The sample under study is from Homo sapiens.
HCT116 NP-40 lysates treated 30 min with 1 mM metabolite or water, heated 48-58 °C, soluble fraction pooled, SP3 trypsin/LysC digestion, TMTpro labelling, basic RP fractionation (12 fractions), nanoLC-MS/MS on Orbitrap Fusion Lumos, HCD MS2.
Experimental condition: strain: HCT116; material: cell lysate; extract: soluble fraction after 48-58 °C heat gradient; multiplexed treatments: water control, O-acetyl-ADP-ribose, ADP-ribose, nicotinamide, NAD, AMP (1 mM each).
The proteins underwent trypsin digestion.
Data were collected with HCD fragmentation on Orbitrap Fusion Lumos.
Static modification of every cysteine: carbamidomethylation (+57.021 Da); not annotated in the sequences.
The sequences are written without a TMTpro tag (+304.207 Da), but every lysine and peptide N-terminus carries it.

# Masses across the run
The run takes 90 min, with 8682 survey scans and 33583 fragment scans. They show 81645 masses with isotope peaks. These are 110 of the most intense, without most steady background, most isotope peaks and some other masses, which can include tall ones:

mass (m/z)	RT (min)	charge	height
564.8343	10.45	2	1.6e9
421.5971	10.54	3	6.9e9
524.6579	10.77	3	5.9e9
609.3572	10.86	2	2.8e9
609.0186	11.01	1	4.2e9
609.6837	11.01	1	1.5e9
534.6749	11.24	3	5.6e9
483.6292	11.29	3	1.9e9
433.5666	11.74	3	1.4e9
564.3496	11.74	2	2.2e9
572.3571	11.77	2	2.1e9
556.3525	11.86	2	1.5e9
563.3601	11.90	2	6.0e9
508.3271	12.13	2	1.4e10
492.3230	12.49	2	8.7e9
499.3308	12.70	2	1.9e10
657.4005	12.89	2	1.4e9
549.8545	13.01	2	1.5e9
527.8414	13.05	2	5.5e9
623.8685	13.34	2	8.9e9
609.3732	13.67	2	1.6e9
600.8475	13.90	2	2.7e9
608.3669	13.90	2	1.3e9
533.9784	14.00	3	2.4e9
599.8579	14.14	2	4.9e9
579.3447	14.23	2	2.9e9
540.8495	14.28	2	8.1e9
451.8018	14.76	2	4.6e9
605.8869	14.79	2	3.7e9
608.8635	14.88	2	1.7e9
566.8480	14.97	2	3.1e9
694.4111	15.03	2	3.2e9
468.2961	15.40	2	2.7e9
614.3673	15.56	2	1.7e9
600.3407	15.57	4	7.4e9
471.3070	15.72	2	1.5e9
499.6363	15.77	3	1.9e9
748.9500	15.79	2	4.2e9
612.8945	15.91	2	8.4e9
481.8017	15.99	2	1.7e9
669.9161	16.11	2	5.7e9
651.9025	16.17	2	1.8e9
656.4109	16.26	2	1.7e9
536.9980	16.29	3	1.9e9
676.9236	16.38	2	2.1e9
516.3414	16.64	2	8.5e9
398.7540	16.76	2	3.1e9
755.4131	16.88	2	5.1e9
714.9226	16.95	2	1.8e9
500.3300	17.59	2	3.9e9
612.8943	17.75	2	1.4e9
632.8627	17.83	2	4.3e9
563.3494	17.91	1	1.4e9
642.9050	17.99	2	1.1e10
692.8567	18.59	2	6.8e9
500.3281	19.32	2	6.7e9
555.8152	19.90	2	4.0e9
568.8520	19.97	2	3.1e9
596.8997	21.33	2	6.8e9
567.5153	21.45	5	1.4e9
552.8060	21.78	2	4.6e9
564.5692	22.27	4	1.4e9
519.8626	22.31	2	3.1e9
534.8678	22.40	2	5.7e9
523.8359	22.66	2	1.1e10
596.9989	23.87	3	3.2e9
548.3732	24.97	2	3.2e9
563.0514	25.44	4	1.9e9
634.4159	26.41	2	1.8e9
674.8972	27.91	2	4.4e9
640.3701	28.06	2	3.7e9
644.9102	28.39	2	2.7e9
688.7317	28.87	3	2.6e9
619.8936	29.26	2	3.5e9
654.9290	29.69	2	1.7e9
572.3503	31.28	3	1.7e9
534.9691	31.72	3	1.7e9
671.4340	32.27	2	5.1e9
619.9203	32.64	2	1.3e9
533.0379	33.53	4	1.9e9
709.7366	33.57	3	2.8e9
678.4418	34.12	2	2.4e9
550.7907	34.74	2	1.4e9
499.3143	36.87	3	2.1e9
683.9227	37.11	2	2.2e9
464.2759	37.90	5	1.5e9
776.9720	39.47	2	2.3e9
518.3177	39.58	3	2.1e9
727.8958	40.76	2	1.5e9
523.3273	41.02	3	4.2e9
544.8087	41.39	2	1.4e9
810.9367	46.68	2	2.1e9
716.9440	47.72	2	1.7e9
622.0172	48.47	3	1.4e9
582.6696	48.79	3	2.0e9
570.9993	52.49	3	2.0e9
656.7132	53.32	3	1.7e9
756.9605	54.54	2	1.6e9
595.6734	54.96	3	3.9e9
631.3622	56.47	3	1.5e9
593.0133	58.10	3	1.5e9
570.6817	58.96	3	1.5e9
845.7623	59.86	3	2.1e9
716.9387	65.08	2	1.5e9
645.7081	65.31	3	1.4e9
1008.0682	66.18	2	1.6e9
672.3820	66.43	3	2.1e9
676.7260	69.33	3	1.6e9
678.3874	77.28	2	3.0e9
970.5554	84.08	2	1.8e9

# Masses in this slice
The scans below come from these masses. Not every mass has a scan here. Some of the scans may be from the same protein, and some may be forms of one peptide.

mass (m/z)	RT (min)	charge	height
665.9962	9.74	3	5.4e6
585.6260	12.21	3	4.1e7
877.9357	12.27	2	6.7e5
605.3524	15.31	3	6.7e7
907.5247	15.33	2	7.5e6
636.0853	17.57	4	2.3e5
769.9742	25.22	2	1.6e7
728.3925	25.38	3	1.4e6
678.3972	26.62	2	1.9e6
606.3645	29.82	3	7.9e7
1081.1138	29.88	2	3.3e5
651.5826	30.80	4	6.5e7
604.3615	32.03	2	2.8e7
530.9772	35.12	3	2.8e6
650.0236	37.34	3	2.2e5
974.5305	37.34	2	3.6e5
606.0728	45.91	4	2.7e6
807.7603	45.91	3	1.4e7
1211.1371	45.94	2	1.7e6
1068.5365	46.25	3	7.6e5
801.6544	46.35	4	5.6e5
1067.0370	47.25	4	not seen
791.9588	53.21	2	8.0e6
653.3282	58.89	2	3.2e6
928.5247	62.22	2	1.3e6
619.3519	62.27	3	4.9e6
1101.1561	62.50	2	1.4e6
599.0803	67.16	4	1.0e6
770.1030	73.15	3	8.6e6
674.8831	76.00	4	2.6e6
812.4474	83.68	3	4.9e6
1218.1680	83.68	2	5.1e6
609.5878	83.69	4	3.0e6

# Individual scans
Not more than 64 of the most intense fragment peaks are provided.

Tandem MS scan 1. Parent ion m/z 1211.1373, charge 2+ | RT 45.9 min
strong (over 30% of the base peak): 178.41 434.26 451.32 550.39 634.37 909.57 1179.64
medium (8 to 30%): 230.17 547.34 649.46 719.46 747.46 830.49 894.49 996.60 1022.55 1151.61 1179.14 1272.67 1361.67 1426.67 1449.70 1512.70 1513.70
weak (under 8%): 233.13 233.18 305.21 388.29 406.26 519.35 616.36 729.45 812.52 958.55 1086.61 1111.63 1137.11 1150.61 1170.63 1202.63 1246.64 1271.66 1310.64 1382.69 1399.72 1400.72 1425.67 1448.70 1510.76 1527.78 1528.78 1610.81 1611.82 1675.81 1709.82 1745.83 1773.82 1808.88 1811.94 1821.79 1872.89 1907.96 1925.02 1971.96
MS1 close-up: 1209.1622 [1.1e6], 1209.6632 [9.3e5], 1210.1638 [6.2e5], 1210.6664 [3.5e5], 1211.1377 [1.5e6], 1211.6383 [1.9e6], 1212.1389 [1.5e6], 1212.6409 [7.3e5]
What each peak is:
451.32  y1
550.39  y2
649.46  y3
812.52  y4
909.57  y5
996.60  y6
1111.63  y7
1271.66  y8
1399.72  y9
1527.78  y10
434.26  b1
547.34  b2
634.37  b3
747.46  b4
894.49  b5
1022.55  b6
1150.61  b7
1310.64  b8
1425.67  b9
1512.70  b10
1382.69  y9-NH3
1510.76  y10-NH3
1610.81  y11-CH4SO
616.36  b3-H2O
729.45  b4-H2O
830.49  b5-CH4SO
958.55  b6-CH4SO
1086.61  b7-CH4SO
1246.64  b8-CH4SO
1361.67  b9-CH4SO
1448.70  b10-CH4SO
406.26  a1
519.35  a2
719.46  a4
1179.14  p-CH4SO^2
305.21  intact tag
1151.61  b7+i
1272.67  y8+i
1400.72  y9+i
1426.67  b9+i
1449.70  b10-CH4SO+i
1513.70  b10+i
1528.78  y10+i
1611.82  y11-CH4SO+i
Likeliest peptide: EISIM[Oxidation]QQCDSPYVVK, probability 0.99

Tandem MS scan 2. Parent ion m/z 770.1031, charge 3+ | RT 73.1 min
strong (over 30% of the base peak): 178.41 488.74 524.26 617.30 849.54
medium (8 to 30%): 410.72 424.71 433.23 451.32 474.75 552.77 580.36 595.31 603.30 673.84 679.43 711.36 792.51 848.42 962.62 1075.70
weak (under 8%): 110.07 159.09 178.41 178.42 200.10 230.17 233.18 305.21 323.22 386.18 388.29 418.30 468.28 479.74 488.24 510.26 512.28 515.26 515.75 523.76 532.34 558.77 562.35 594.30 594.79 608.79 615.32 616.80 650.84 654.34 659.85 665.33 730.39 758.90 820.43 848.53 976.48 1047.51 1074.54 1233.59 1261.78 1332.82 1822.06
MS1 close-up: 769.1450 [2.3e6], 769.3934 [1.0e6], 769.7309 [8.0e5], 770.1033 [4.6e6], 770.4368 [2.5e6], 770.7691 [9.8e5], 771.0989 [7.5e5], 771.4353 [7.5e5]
What each peak is:
451.32  y1
580.36  y2
679.43  y3
792.51  y4
849.54  y5
962.62  y6
1075.70  y7
1261.78  y8
1332.82  y9
468.28  b1
654.34  b3
711.36  b4
848.42  b5
424.71  b5^2
976.48  b6
488.74  b6^2
1047.51  b7
524.26  b7^2
1233.59  b8
617.30  b8^2
673.84  b9^2
730.39  b10^2
758.90  b11^2
562.35  y2-H2O
479.74  b6-H2O^2
515.26  b7-H2O^2
515.75  b7-NH3^2
608.79  b8-NH3^2
665.33  b9-NH3^2
820.43  a5
200.10  internal QA
386.18  internal QAW
110.07  immonium H
159.09  immonium W
305.21  intact tag
Likeliest peptide: YGEGHQAWIIGIVEK, probability 0.99

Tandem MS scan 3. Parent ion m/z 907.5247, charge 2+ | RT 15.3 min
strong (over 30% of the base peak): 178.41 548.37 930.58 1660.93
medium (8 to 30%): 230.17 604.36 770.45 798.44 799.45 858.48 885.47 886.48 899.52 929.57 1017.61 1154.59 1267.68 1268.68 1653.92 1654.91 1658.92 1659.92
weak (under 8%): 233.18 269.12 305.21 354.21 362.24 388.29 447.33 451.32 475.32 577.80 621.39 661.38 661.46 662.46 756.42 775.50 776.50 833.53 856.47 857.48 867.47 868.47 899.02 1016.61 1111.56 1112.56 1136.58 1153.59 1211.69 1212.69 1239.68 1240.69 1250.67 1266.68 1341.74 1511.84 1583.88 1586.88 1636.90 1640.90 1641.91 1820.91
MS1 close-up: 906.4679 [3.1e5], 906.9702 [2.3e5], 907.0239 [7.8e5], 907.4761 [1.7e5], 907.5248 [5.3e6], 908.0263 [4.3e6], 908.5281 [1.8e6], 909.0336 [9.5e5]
What each peak is:
451.32  y1
548.37  y2
661.46  y3
775.50  y4
929.57  y6
1016.61  y7
362.24  b1
475.32  b2
604.36  b3
661.38  b4
798.44  b5
885.47  b6
1153.59  b9
1266.68  b10
867.47  b6-H2O
447.33  a2
770.45  a5
857.48  a6
269.12  internal PGN
305.21  intact tag
Likeliest peptide: GIEGHSPGNLPK, probability 0.99

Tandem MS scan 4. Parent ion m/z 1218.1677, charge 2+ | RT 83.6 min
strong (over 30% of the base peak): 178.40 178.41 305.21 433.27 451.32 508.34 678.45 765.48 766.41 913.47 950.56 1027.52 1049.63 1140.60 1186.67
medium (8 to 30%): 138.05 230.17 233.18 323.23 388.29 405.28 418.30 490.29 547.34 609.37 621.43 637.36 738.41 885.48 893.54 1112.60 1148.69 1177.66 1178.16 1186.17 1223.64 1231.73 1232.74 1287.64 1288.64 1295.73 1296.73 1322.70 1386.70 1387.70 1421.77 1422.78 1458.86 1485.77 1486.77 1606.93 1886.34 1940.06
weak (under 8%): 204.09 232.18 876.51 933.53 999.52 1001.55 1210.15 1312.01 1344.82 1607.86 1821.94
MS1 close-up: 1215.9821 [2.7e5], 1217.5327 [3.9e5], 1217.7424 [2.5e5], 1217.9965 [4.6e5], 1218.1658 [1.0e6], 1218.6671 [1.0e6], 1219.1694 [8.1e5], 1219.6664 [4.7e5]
What each peak is:
451.32  y1
508.34  y2
621.43  y3
678.45  y4
765.48  y5
893.54  y6
950.56  y7
1049.63  y8
1148.69  y9
1295.73  y10
433.27  b1
490.29  b2
637.36  b3
766.41  b4
913.47  b5
1027.52  b6
1140.60  b7
1287.64  b8
1386.70  b9
1485.77  b10
876.51  y6-NH3
933.53  y7-NH3
1231.73  y10-CH4SO
1344.82  y11-CH4SO
1458.86  y12-CH4SO
1223.64  b8-CH4SO
1322.70  b9-CH4SO
1421.77  b10-CH4SO
405.28  a1
609.37  a3
738.41  a4
885.48  a5
999.52  a6
1112.60  a7
1186.17  p-CH4SO^2
305.21  intact tag
1232.74  y10-CH4SO+i
1288.64  b8+i
1296.73  y10+i
1387.70  b9+i
1422.78  b10-CH4SO+i
1486.77  b10+i
Likeliest peptide: QGFEFNIM[Oxidation]VVGQSGLGK, probability 0.99

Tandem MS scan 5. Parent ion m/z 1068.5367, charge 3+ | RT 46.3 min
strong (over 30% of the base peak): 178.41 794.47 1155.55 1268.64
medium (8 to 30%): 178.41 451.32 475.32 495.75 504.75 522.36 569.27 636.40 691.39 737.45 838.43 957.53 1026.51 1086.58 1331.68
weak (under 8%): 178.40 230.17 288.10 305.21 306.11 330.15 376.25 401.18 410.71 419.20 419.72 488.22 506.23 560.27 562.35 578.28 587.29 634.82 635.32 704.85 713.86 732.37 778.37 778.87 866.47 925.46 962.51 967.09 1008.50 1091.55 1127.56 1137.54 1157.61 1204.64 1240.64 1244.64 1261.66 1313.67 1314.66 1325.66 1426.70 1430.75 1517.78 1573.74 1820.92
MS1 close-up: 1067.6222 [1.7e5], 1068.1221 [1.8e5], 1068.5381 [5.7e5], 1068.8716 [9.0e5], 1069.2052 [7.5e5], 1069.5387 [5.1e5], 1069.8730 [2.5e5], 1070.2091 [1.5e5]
What each peak is:
451.32  y1
522.36  y2
636.40  y3
737.45  y4
794.47  y5
957.53  y6
1086.58  y7
1157.61  y8
1244.64  y9
1331.68  y10
1430.75  y11
1517.78  y12
376.25  b1
475.32  b2
562.35  b3
691.39  b4
838.43  b5
925.46  b6
1026.51  b7
1155.55  b8
1268.64  b9
1325.66  b10
1426.70  b11
1573.74  b12
1313.67  y10-H2O
1314.66  y10-NH3
962.51  b7-CH4SO
1008.50  b7-H2O
1091.55  b8-CH4SO
1137.54  b8-H2O
1204.64  b9-CH4SO
1261.66  b10-CH4SO
1127.56  a8
1240.64  a9
288.10  internal GTM[Oxidation]-H2O
306.11  internal GTM[Oxidation]
419.20  internal IGTM[Oxidation]
305.21  intact tag
Likeliest peptide: AVSEM[Oxidation]STEIGTM[Oxidation]ISVSSAEYGTNAK, probability 0.99

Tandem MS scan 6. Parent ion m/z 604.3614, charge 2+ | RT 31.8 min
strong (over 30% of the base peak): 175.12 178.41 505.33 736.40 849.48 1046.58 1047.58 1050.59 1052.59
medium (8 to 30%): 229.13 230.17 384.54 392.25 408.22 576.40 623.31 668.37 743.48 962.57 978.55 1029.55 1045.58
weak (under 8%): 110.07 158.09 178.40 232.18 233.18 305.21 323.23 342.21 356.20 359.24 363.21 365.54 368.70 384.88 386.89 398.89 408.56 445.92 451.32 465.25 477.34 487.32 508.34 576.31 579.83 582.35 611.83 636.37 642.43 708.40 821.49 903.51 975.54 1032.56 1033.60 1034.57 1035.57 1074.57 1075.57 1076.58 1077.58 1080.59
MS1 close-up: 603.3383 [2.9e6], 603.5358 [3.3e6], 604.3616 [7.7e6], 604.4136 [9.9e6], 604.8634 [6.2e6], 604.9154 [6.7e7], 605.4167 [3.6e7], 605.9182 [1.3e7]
What each peak is:
175.12  y1
359.24  y3
642.43  y6
743.48  y7
465.25  b1
623.31  b3
736.40  b4
849.48  b5
962.57  b6
1033.60  b7
158.09  y1-NH3
229.13  y2-NH3
342.21  y3-NH3
708.40  a4
821.49  a5
305.21  intact tag
Likeliest peptide: CTGLLLAR, probability 0.99

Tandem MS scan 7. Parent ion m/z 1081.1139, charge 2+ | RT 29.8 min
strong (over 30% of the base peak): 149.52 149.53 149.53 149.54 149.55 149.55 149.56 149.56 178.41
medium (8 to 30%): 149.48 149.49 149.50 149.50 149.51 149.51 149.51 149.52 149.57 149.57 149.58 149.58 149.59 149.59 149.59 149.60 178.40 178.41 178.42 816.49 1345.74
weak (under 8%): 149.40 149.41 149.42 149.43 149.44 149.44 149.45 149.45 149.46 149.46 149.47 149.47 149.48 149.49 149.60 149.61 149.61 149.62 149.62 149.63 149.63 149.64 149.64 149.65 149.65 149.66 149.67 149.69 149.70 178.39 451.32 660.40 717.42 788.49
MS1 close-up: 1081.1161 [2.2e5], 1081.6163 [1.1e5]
What each peak is:
451.32  y1
1345.74  y9
660.40  b3
717.42  b4
816.49  b5
788.49  a5
Likeliest peptide: NIQGVPQNIQDQAK, probability 0.25

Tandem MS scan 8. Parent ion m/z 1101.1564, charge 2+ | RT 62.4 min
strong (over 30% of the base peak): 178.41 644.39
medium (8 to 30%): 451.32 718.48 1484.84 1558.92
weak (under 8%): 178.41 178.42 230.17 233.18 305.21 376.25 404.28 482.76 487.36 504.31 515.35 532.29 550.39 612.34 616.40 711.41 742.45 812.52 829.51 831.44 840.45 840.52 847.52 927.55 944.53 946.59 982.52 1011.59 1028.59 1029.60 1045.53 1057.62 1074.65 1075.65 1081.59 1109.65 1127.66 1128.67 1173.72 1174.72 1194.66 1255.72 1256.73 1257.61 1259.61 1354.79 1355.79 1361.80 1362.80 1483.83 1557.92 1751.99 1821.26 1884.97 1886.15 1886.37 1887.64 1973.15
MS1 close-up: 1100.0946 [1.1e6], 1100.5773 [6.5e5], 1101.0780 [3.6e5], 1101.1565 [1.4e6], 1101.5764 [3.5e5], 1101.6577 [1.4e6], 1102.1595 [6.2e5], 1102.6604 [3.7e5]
What each peak is:
451.32  y1
550.39  y2
718.48  y4
847.52  y5
946.59  y6
1074.65  y7
1173.72  y8
1361.80  y10
1557.92  y12
515.35  b2
644.39  b3
840.52  b5
927.55  b6
1028.59  b7
1127.66  b8
1255.72  b9
1354.79  b10
1483.83  b11
829.51  y5-H2O
1057.62  y7-NH3
1109.65  b8-H2O
487.36  a2
616.40  a3
812.52  a5
612.34  internal PVSTVQ
305.21  intact tag
1029.60  b7+i
1075.65  y7+i
1128.67  b8+i
1256.73  b9+i
1355.79  b10+i
1362.80  y10+i
1484.84  b11+i
1558.92  y12+i
Likeliest peptide: PLEPVSTVQVEPAVK, probability 0.99

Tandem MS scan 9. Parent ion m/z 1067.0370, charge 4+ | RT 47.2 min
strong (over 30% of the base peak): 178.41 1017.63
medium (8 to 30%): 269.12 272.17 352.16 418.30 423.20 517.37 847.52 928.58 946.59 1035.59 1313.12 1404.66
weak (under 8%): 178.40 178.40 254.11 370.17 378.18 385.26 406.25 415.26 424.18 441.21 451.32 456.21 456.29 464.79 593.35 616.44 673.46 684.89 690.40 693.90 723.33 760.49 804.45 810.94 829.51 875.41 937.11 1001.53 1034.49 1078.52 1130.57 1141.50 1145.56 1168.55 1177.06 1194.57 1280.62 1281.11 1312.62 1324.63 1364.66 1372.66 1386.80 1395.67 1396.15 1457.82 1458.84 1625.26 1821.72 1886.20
What each peak is:
272.17  y2
385.26  y3
456.29  y4
593.35  y5
690.40  y6
804.45  y7
1194.57  y10
1034.49  y19^2
1177.06  y22^2
1312.62  y25^2
875.41  y25^3
1404.66  y27^2
418.30  b1
517.37  b2
616.44  b3
673.46  b4
760.49  b5
847.52  b6
946.59  b7
1017.63  b8
1386.80  b12
1457.82  b13
1001.53  y9-CH4SO
1130.57  y10-CH4SO
1168.55  y22-NH3^2
1280.62  y25-CH4SO^2
1372.66  y27-CH4SO^2
1396.15  y27-NH3^2
829.51  b6-H2O
928.58  b7-H2O
269.12  internal PGN
370.17  internal PGNT
441.21  internal PGNTA
456.21  internal PSPSS
1281.11  y25-CH4SO^2+i
1313.12  y25^2+i
1458.84  b13+i
Likeliest peptide: IVVGSSVAPGNTAPSPSSPTSPTSDATTSLEM[Oxidation]NNPHAIPR, probability 0.99

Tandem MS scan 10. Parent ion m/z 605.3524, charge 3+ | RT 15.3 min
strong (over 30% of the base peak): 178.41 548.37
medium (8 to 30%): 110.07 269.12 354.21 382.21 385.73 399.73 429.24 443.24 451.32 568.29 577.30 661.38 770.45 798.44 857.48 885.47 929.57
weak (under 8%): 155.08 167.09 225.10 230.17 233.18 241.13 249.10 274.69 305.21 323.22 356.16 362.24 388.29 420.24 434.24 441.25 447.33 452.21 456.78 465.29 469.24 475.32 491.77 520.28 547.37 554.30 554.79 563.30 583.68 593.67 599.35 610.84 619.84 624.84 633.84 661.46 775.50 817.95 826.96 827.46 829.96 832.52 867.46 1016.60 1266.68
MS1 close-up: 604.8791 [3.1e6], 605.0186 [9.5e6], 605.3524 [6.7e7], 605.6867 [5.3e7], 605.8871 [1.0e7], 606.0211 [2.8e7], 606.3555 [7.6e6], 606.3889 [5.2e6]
The same neutral mass as scan 3, in a different charge state and at about the same time. Shared peaks include that scan's b6, b10, y1, y2, y3, y4, y6 and y7.
What each peak is:
451.32  y1
548.37  y2
274.69  y2^2
661.46  y3
775.50  y4
832.52  y5
929.57  y6
465.29  y6^2
1016.60  y7
362.24  b1
475.32  b2
661.38  b4
798.44  b5
399.73  b5^2
885.47  b6
443.24  b6^2
491.77  b7^2
520.28  b8^2
577.30  b9^2
1266.68  b10
633.84  b10^2
456.78  y6-NH3^2
867.46  b6-H2O
434.24  b6-H2O^2
568.29  b9-H2O^2
624.84  b10-H2O^2
447.33  a2
770.45  a5
857.48  a6
599.35  p-H2O^3
155.08  internal PG
225.10  internal HS
269.12  internal PGN
356.16  internal SPGN
382.21  internal PGNL
110.07  immonium H
305.21  intact tag
Likeliest peptide: GIEGHSPGNLPK, probability 0.99

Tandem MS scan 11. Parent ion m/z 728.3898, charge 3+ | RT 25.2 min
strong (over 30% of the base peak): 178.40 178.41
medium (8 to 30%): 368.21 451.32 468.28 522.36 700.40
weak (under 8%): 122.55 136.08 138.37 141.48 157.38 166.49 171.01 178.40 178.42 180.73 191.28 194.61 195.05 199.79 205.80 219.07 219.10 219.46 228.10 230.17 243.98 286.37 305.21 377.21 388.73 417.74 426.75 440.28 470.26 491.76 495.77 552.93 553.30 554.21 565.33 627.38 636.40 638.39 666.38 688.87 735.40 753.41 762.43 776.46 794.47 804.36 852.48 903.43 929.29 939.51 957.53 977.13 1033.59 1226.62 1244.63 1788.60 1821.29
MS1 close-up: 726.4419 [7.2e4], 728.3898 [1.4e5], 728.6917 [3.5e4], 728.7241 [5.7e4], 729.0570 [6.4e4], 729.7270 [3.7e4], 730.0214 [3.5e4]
Against scan 5, this peptide measures about 1020.44 Da lighter. Shared peaks include that scan's y1, y2, y3, y5 and y6. Shifted by that mass: scan 5's b12 to 553.30 (b2 here).
What each peak is:
451.32  y1
522.36  y2
636.40  y3
794.47  y5
957.53  y6
553.30  b2
666.38  b3
753.41  b4
852.48  b5
939.51  b6
1226.62  b9
776.46  y5-H2O
388.73  y5-H2O^2
470.26  y6-H2O^2
735.40  b4-H2O
1033.59  b8-CH4SO
638.39  a3
136.08  immonium Y
305.21  intact tag
Likeliest peptide: TM[Oxidation]ISVSSAEYGTNAK, probability 0.99

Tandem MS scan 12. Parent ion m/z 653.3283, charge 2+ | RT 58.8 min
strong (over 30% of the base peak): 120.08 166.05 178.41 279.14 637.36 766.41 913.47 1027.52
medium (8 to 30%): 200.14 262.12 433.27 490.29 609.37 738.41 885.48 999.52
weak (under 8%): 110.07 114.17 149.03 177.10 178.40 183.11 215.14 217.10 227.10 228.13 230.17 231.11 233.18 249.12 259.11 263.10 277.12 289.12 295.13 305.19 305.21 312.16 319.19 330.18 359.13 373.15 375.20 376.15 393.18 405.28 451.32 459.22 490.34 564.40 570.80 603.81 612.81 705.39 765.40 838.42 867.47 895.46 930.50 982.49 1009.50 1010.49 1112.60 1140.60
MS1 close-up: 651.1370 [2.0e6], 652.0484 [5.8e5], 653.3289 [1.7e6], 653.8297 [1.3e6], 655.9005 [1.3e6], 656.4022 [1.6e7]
Relative to scan 4, this peptide measures about 1129.68 Da lighter. Recurring here: that scan's b1, b2, b3, b4, b5, b6 and b7.
What each peak is:
166.05  y1
279.14  y2
393.18  y3
433.27  b1
490.29  b2
637.36  b3
766.41  b4
913.47  b5
1027.52  b6
1140.60  b7
215.14  y2-CH4SO
376.15  y3-NH3
895.46  b5-H2O
1009.50  b6-H2O
1010.49  b6-NH3
405.28  a1
609.37  a3
738.41  a4
885.48  a5
999.52  a6
1112.60  a7
200.14  internal NI-CO
228.13  internal NI
249.12  internal FE-CO
259.11  internal FE-H2O
262.12  internal FN
277.12  internal FE
375.20  internal FNI
120.08  immonium F
305.21  intact tag
Likeliest peptide: QGFEFNIM[Oxidation], probability 0.99

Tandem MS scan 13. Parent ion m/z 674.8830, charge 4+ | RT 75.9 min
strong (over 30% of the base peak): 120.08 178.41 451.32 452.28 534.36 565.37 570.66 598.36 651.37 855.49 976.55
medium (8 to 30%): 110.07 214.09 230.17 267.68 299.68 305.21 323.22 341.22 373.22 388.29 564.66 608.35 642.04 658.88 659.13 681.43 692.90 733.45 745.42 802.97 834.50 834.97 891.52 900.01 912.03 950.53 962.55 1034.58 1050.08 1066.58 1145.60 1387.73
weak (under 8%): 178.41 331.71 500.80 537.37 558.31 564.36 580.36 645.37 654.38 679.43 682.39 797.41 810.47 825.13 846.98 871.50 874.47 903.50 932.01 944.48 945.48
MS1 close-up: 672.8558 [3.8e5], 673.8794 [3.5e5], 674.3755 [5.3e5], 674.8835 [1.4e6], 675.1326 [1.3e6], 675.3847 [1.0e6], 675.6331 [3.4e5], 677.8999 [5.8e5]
What each peak is:
451.32  y1
598.36  y2
299.68  y2^2
745.42  y3
373.22  y3^2
874.47  y4
834.97  y11^2
903.50  y12^2
932.01  y13^2
1066.58  y16^2
452.28  b1
565.37  b2
733.45  b4
834.50  b5
891.52  b6
558.31  b8^2
692.90  b10^2
855.49  b13^2
570.66  b13^3
912.03  b14^2
608.35  b14^3
976.55  b15^2
651.37  b15^3
1050.08  b16^2
534.36  y2-CH4SO
267.68  y2-CH4SO^2
681.43  y3-CH4SO
341.22  y3-CH4SO^2
810.47  y4-CH4SO
802.97  y11-CH4SO^2
871.50  y12-CH4SO^2
900.01  y13-CH4SO^2
1034.58  y16-CH4SO^2
846.98  b13-NH3^2
537.37  a2
658.88  p-CH4SO^4
110.07  immonium H
120.08  immonium F
305.21  intact tag
659.13  p-CH4SO^4+i
Likeliest peptide: FIPATGHSLRPLDIEFM[Oxidation]K, probability 0.99

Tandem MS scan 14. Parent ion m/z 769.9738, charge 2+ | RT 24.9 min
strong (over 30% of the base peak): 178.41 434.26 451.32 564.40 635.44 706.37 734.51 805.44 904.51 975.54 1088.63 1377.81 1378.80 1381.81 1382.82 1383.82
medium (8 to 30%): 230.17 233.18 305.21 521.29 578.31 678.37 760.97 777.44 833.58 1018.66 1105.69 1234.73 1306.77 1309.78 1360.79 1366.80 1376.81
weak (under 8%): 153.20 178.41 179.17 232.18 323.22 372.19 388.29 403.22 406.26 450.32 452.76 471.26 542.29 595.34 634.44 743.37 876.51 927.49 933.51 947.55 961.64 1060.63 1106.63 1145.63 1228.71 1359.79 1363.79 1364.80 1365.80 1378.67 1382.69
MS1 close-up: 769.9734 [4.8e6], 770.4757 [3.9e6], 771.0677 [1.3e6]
What each peak is:
451.32  y1
564.40  y2
635.44  y3
734.51  y4
833.58  y5
961.64  y6
1018.66  y7
1105.69  y8
434.26  b1
521.29  b2
578.31  b3
706.37  b4
805.44  b5
904.51  b6
975.54  b7
1088.63  b8
406.26  a1
678.37  a4
777.44  a5
876.51  a6
947.55  a7
1060.63  a8
760.97  p-H2O^2
372.19  internal SGQV
305.21  intact tag
Likeliest peptide: ESGQVVAIK, probability 0.99

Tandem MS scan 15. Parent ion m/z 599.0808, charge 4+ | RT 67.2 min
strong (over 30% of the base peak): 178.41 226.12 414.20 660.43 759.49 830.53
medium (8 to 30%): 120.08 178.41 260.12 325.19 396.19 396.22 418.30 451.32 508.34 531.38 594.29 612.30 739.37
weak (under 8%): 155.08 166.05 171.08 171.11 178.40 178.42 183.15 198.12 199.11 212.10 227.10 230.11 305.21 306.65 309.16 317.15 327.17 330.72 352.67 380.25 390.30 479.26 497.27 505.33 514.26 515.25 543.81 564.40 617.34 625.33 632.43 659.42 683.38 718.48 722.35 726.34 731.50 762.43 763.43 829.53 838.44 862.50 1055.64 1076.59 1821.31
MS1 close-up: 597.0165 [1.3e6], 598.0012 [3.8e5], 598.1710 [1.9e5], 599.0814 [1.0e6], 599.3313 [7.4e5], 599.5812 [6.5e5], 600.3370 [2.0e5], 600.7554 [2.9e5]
What each peak is:
260.12  y3
317.15  y4
414.20  y5
515.25  y6
612.30  y7
726.34  y8
418.30  b1
531.38  b2
660.43  b3
759.49  b4
830.53  b5
1055.64  b7
171.08  y2-H2O
396.19  y5-H2O
594.29  y7-H2O
390.30  a1
632.43  a3
731.50  a4
155.08  internal PG
171.11  internal VA
198.12  internal PQ-CO
199.11  internal PT
212.10  internal NP
226.12  internal PQ
230.11  internal TQ
309.16  internal PGAT[Dehydrated]
325.19  internal PQV
327.17  internal TPGA
396.22  internal VAPQ
497.27  internal PQVAT
625.33  internal PQVATQ
305.21  intact tag
Likeliest peptide: IIEVAPQVATQNVNPTPGAT[Dehydrated]S, probability 0.55; IIEVAPQVATQNVNPTPGATS[Dehydrated], probability 0.35

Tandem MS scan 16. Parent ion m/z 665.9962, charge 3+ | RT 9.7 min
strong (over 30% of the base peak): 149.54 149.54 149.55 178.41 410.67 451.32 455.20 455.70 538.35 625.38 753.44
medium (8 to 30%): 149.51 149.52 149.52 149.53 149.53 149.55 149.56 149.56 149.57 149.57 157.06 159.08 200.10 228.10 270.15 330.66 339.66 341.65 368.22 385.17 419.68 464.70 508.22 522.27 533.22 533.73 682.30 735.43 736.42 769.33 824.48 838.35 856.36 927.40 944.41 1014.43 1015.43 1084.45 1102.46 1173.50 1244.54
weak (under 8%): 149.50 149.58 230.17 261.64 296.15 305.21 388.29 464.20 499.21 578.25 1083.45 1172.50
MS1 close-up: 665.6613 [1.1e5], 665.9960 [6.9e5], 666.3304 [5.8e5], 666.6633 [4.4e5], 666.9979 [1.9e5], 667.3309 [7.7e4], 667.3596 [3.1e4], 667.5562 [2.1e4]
What each peak is:
451.32  y1
538.35  y2
625.38  y3
753.44  y4
824.48  y5
522.27  b2
682.30  b3
769.33  b4
856.36  b5
927.40  b6
1014.43  b7
1172.50  b9
735.43  y4-H2O
736.42  y4-NH3
368.22  y4-H2O^2
838.35  b5-H2O
1083.45  b8-H2O
305.21  intact tag
1015.43  b7+i
Likeliest peptide: GCCSSASSAAQSSK, probability 0.99

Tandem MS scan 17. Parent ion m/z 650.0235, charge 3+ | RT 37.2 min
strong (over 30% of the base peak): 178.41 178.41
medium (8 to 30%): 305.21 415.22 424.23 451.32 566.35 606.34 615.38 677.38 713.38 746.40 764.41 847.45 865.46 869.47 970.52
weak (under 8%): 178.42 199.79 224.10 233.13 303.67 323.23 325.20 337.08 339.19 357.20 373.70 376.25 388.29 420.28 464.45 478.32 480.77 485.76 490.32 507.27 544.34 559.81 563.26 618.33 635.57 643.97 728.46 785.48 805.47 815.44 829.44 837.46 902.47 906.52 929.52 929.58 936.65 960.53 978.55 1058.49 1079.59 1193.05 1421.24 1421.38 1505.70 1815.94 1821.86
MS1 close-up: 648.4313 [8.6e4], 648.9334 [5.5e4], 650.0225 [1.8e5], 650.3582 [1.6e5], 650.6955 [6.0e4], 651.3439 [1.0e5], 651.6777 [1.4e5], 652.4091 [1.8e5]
What each peak is:
451.32  y1
566.35  y2
713.38  y3
357.20  y3^2
869.47  y5
970.52  y6
485.76  y6^2
507.27  b2
606.34  b3
677.38  b4
764.41  b5
865.46  b6
978.55  b7
1079.59  b8
325.20  y3-CH4SO^2
805.47  y5-CH4SO
906.52  y6-CH4SO
746.40  b5-H2O
847.45  b6-H2O
960.53  b7-H2O
837.46  a6
305.21  intact tag
Likeliest peptide: DSVASTITGVM[Oxidation]DK, probability 0.99

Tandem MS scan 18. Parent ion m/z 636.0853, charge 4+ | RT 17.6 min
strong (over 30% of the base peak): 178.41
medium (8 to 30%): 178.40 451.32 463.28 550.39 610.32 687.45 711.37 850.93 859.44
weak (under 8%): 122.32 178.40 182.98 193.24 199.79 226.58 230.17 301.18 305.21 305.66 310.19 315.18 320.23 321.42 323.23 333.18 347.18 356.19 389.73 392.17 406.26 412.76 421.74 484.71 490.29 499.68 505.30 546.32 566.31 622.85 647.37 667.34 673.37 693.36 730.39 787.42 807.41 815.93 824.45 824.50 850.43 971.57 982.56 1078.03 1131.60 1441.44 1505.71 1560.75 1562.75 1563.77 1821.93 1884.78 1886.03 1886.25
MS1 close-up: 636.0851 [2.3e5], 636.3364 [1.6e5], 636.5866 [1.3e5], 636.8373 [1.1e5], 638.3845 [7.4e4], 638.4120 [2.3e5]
What each peak is:
451.32  y1
550.39  y2
687.45  y3
824.50  y4
412.76  y4^2
971.57  y5
1131.60  y6
566.31  y6^2
622.85  y7^2
673.37  y8^2
730.39  y9^2
787.42  y10^2
815.93  y11^2
859.44  y12^2
406.26  b1
463.28  b2
610.32  b3
711.37  b4
824.45  b5
807.41  y11-NH3^2
850.43  y12-H2O^2
850.93  y12-NH3^2
546.32  b3-CH4SO
647.37  b4-CH4SO
693.36  b4-H2O
305.21  intact tag
Likeliest peptide: TGM[Oxidation]TLSGNNTICFHHVK, probability 0.99

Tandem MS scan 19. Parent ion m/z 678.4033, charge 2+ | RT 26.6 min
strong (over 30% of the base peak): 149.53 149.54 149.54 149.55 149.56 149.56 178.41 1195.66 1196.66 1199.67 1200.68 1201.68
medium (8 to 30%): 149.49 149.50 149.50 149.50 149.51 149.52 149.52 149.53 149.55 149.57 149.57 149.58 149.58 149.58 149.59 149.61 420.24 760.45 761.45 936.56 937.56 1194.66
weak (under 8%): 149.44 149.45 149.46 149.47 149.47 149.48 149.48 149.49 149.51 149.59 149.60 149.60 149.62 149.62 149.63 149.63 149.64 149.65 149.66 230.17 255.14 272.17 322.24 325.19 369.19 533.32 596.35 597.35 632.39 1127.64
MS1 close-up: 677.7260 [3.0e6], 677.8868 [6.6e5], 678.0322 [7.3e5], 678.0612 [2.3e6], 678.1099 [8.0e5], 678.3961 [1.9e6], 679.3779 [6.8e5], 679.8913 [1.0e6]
What each peak is:
272.17  y2
596.35  y5
936.56  y8
420.24  b1
533.32  b2
632.39  b3
760.45  b4
255.14  y2-NH3
369.19  y3-NH3
Likeliest peptide: DLVQPINPR, probability 0.90

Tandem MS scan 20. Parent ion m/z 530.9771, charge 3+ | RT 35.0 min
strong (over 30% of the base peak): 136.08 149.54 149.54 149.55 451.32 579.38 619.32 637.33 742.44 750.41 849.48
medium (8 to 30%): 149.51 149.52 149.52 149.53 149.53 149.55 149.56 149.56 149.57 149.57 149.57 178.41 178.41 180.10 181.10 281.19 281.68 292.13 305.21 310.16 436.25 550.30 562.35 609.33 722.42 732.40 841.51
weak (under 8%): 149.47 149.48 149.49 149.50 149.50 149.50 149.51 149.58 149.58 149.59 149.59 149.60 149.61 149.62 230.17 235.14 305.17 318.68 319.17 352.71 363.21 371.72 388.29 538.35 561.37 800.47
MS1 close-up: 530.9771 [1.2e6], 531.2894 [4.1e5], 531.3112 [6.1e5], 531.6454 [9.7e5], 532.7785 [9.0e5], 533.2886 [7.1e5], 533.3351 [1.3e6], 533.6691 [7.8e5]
What each peak is:
451.32  y1
579.38  y2
742.44  y3
371.72  y3^2
841.51  y4
436.25  b1
550.30  b2
637.33  b3
750.41  b4
849.48  b5
561.37  y2-H2O
562.35  y2-NH3
281.68  y2-NH3^2
363.21  y3-NH3^2
619.32  b3-H2O
732.40  b4-H2O
609.33  a3
722.42  a4
292.13  internal YQ
136.08  immonium Y
305.21  intact tag
Likeliest peptide: MNSIVYQK, probability 0.99

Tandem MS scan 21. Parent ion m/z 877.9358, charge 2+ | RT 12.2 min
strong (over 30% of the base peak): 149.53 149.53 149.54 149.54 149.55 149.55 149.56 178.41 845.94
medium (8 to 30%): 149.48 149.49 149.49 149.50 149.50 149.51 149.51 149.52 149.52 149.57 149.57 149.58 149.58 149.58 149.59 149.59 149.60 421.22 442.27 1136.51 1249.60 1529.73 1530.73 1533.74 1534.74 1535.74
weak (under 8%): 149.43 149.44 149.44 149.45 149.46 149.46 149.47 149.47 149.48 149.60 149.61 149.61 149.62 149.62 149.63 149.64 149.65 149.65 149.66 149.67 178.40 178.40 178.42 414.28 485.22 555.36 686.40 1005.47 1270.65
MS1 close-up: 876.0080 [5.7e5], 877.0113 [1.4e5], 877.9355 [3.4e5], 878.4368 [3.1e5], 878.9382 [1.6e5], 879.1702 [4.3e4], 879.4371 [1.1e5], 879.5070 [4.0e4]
What each peak is:
485.22  y3
442.27  b1
555.36  b2
686.40  b3
1270.65  b9
421.22  y3-CH4SO
1005.47  y9-CH4SO
1136.51  y10-CH4SO
1249.60  y11-CH4SO
414.28  a1
845.94  p-CH4SO^2
Likeliest peptide: HIMGQNVADYM[Oxidation]R, probability 0.90

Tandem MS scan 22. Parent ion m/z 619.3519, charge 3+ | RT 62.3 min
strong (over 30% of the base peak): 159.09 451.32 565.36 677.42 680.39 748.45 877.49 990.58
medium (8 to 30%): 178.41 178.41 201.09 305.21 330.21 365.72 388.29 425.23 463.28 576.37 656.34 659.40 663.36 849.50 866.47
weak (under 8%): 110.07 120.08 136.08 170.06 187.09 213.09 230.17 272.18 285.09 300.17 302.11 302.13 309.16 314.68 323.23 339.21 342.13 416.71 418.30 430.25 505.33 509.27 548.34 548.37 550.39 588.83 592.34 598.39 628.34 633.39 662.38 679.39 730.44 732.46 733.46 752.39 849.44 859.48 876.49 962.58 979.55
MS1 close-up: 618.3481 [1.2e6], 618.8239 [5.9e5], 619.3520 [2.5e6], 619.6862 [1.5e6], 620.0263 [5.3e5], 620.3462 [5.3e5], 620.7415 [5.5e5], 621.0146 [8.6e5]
What each peak is:
451.32  y1
565.36  y2
680.39  y3
866.47  y4
979.55  y5
463.28  b2
576.37  b3
677.42  b4
748.45  b5
877.49  b6
990.58  b7
548.34  y2-NH3
662.38  y3-H2O
663.36  y3-NH3
849.44  y4-NH3
425.23  y4-NH3^2
659.40  b4-H2O
730.44  b5-H2O
859.48  b6-H2O
548.37  a3
849.50  a6
962.58  a7
201.09  internal AE
272.18  internal LW-CO
300.17  internal LW
302.11  internal WD
302.13  internal TAE
159.09  immonium W
305.21  intact tag
Likeliest peptide: GTLTAELWDNK, probability 0.99

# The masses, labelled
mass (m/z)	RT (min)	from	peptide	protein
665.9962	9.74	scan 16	GCCSSASSAAQSSK	SLC44A1
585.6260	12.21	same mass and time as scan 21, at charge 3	HIMGQNVADYM[Oxidation]R	RPL5
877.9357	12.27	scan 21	HIMGQNVADYM[Oxidation]R	RPL5
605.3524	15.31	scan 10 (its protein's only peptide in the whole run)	GIEGHSPGNLPK	ZC2HC1A (rests on one peptide)
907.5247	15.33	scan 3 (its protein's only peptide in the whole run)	GIEGHSPGNLPK	ZC2HC1A (rests on one peptide)
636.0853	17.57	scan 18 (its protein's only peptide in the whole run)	TGM[Oxidation]TLSGNNTICFHHVK	ARL14EP (rests on one peptide)
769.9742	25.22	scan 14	ESGQVVAIK	STK3
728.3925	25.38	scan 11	TM[Oxidation]ISVSSAEYGTNAK	PRRC2C
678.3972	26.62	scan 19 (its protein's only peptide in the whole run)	DLVQPINPR	GAS6 (rests on one peptide)
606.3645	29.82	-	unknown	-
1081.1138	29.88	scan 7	NIQGVPQNIQDQAK (only a guess)	PLIN2, if the peptide is right
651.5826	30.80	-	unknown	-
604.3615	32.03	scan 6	CTGLLLAR	RPL5
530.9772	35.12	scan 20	MNSIVYQK	PRRC2C
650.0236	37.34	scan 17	DSVASTITGVM[Oxidation]DK	PLIN2
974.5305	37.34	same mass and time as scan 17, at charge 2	DSVASTITGVM[Oxidation]DK	PLIN2
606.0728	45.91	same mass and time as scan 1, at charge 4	EISIM[Oxidation]QQCDSPYVVK	STK3
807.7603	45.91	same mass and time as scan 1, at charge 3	EISIM[Oxidation]QQCDSPYVVK	STK3
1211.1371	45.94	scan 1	EISIM[Oxidation]QQCDSPYVVK	STK3
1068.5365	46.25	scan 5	AVSEM[Oxidation]STEIGTM[Oxidation]ISVSSAEYGTNAK	PRRC2C
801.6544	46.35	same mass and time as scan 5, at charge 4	AVSEM[Oxidation]STEIGTM[Oxidation]ISVSSAEYGTNAK	PRRC2C
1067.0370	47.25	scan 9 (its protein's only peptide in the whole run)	IVVGSSVAPGNTAPSPSSPTSPTSDATTSLEM[Oxidation]NNPHAIPR	NUMB (rests on one peptide)
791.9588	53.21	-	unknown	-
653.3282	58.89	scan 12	QGFEFNIM[Oxidation]	SEPTIN9
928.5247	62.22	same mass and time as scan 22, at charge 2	GTLTAELWDNK	PRRC2C
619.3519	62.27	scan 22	GTLTAELWDNK	PRRC2C
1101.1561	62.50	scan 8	PLEPVSTVQVEPAVK	PRRC2C
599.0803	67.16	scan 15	IIEVAPQVATQNVNPTPGAT[Dehydrated]S (site uncertain)	SEPHS1
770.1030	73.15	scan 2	YGEGHQAWIIGIVEK	SEPHS1
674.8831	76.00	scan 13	FIPATGHSLRPLDIEFM[Oxidation]K	SEPTIN9
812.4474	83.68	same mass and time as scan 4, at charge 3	QGFEFNIM[Oxidation]VVGQSGLGK	SEPTIN9
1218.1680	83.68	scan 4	QGFEFNIM[Oxidation]VVGQSGLGK	SEPTIN9
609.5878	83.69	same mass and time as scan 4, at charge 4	QGFEFNIM[Oxidation]VVGQSGLGK	SEPTIN9

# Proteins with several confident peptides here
- Scans 1 and 14: 2 peptides of Serine/threonine-protein kinase 3 (STK3, Q13188). These scans cover residues 48-56 and 70-84 of its 491 residues.
- Scans 2 and 15: 2 peptides of Selenide, water dikinase 1 (SEPHS1, P49903). These scans cover residues 345-359 and 372-392 of its 392 residues.
- Scans 4, 12 and 13: 3 peptides of Septin-9 (SEPTIN9, Q9UHD8). These scans cover residues 295-311 and 414-431 of its 586 residues.
- Scans 5, 8, 11, 20 and 22: 5 peptides of Protein PRRC2C (PRRC2C, Q9Y520). These scans cover residues 1106-1120, 1985-1995, 2160-2184 and 2702-2709 of its 2896 residues.
- Scans 6 and 21: 2 peptides of Large ribosomal subunit protein uL18 (RPL5, P46777). These scans cover residues 100-107 and 198-209 of its 297 residues.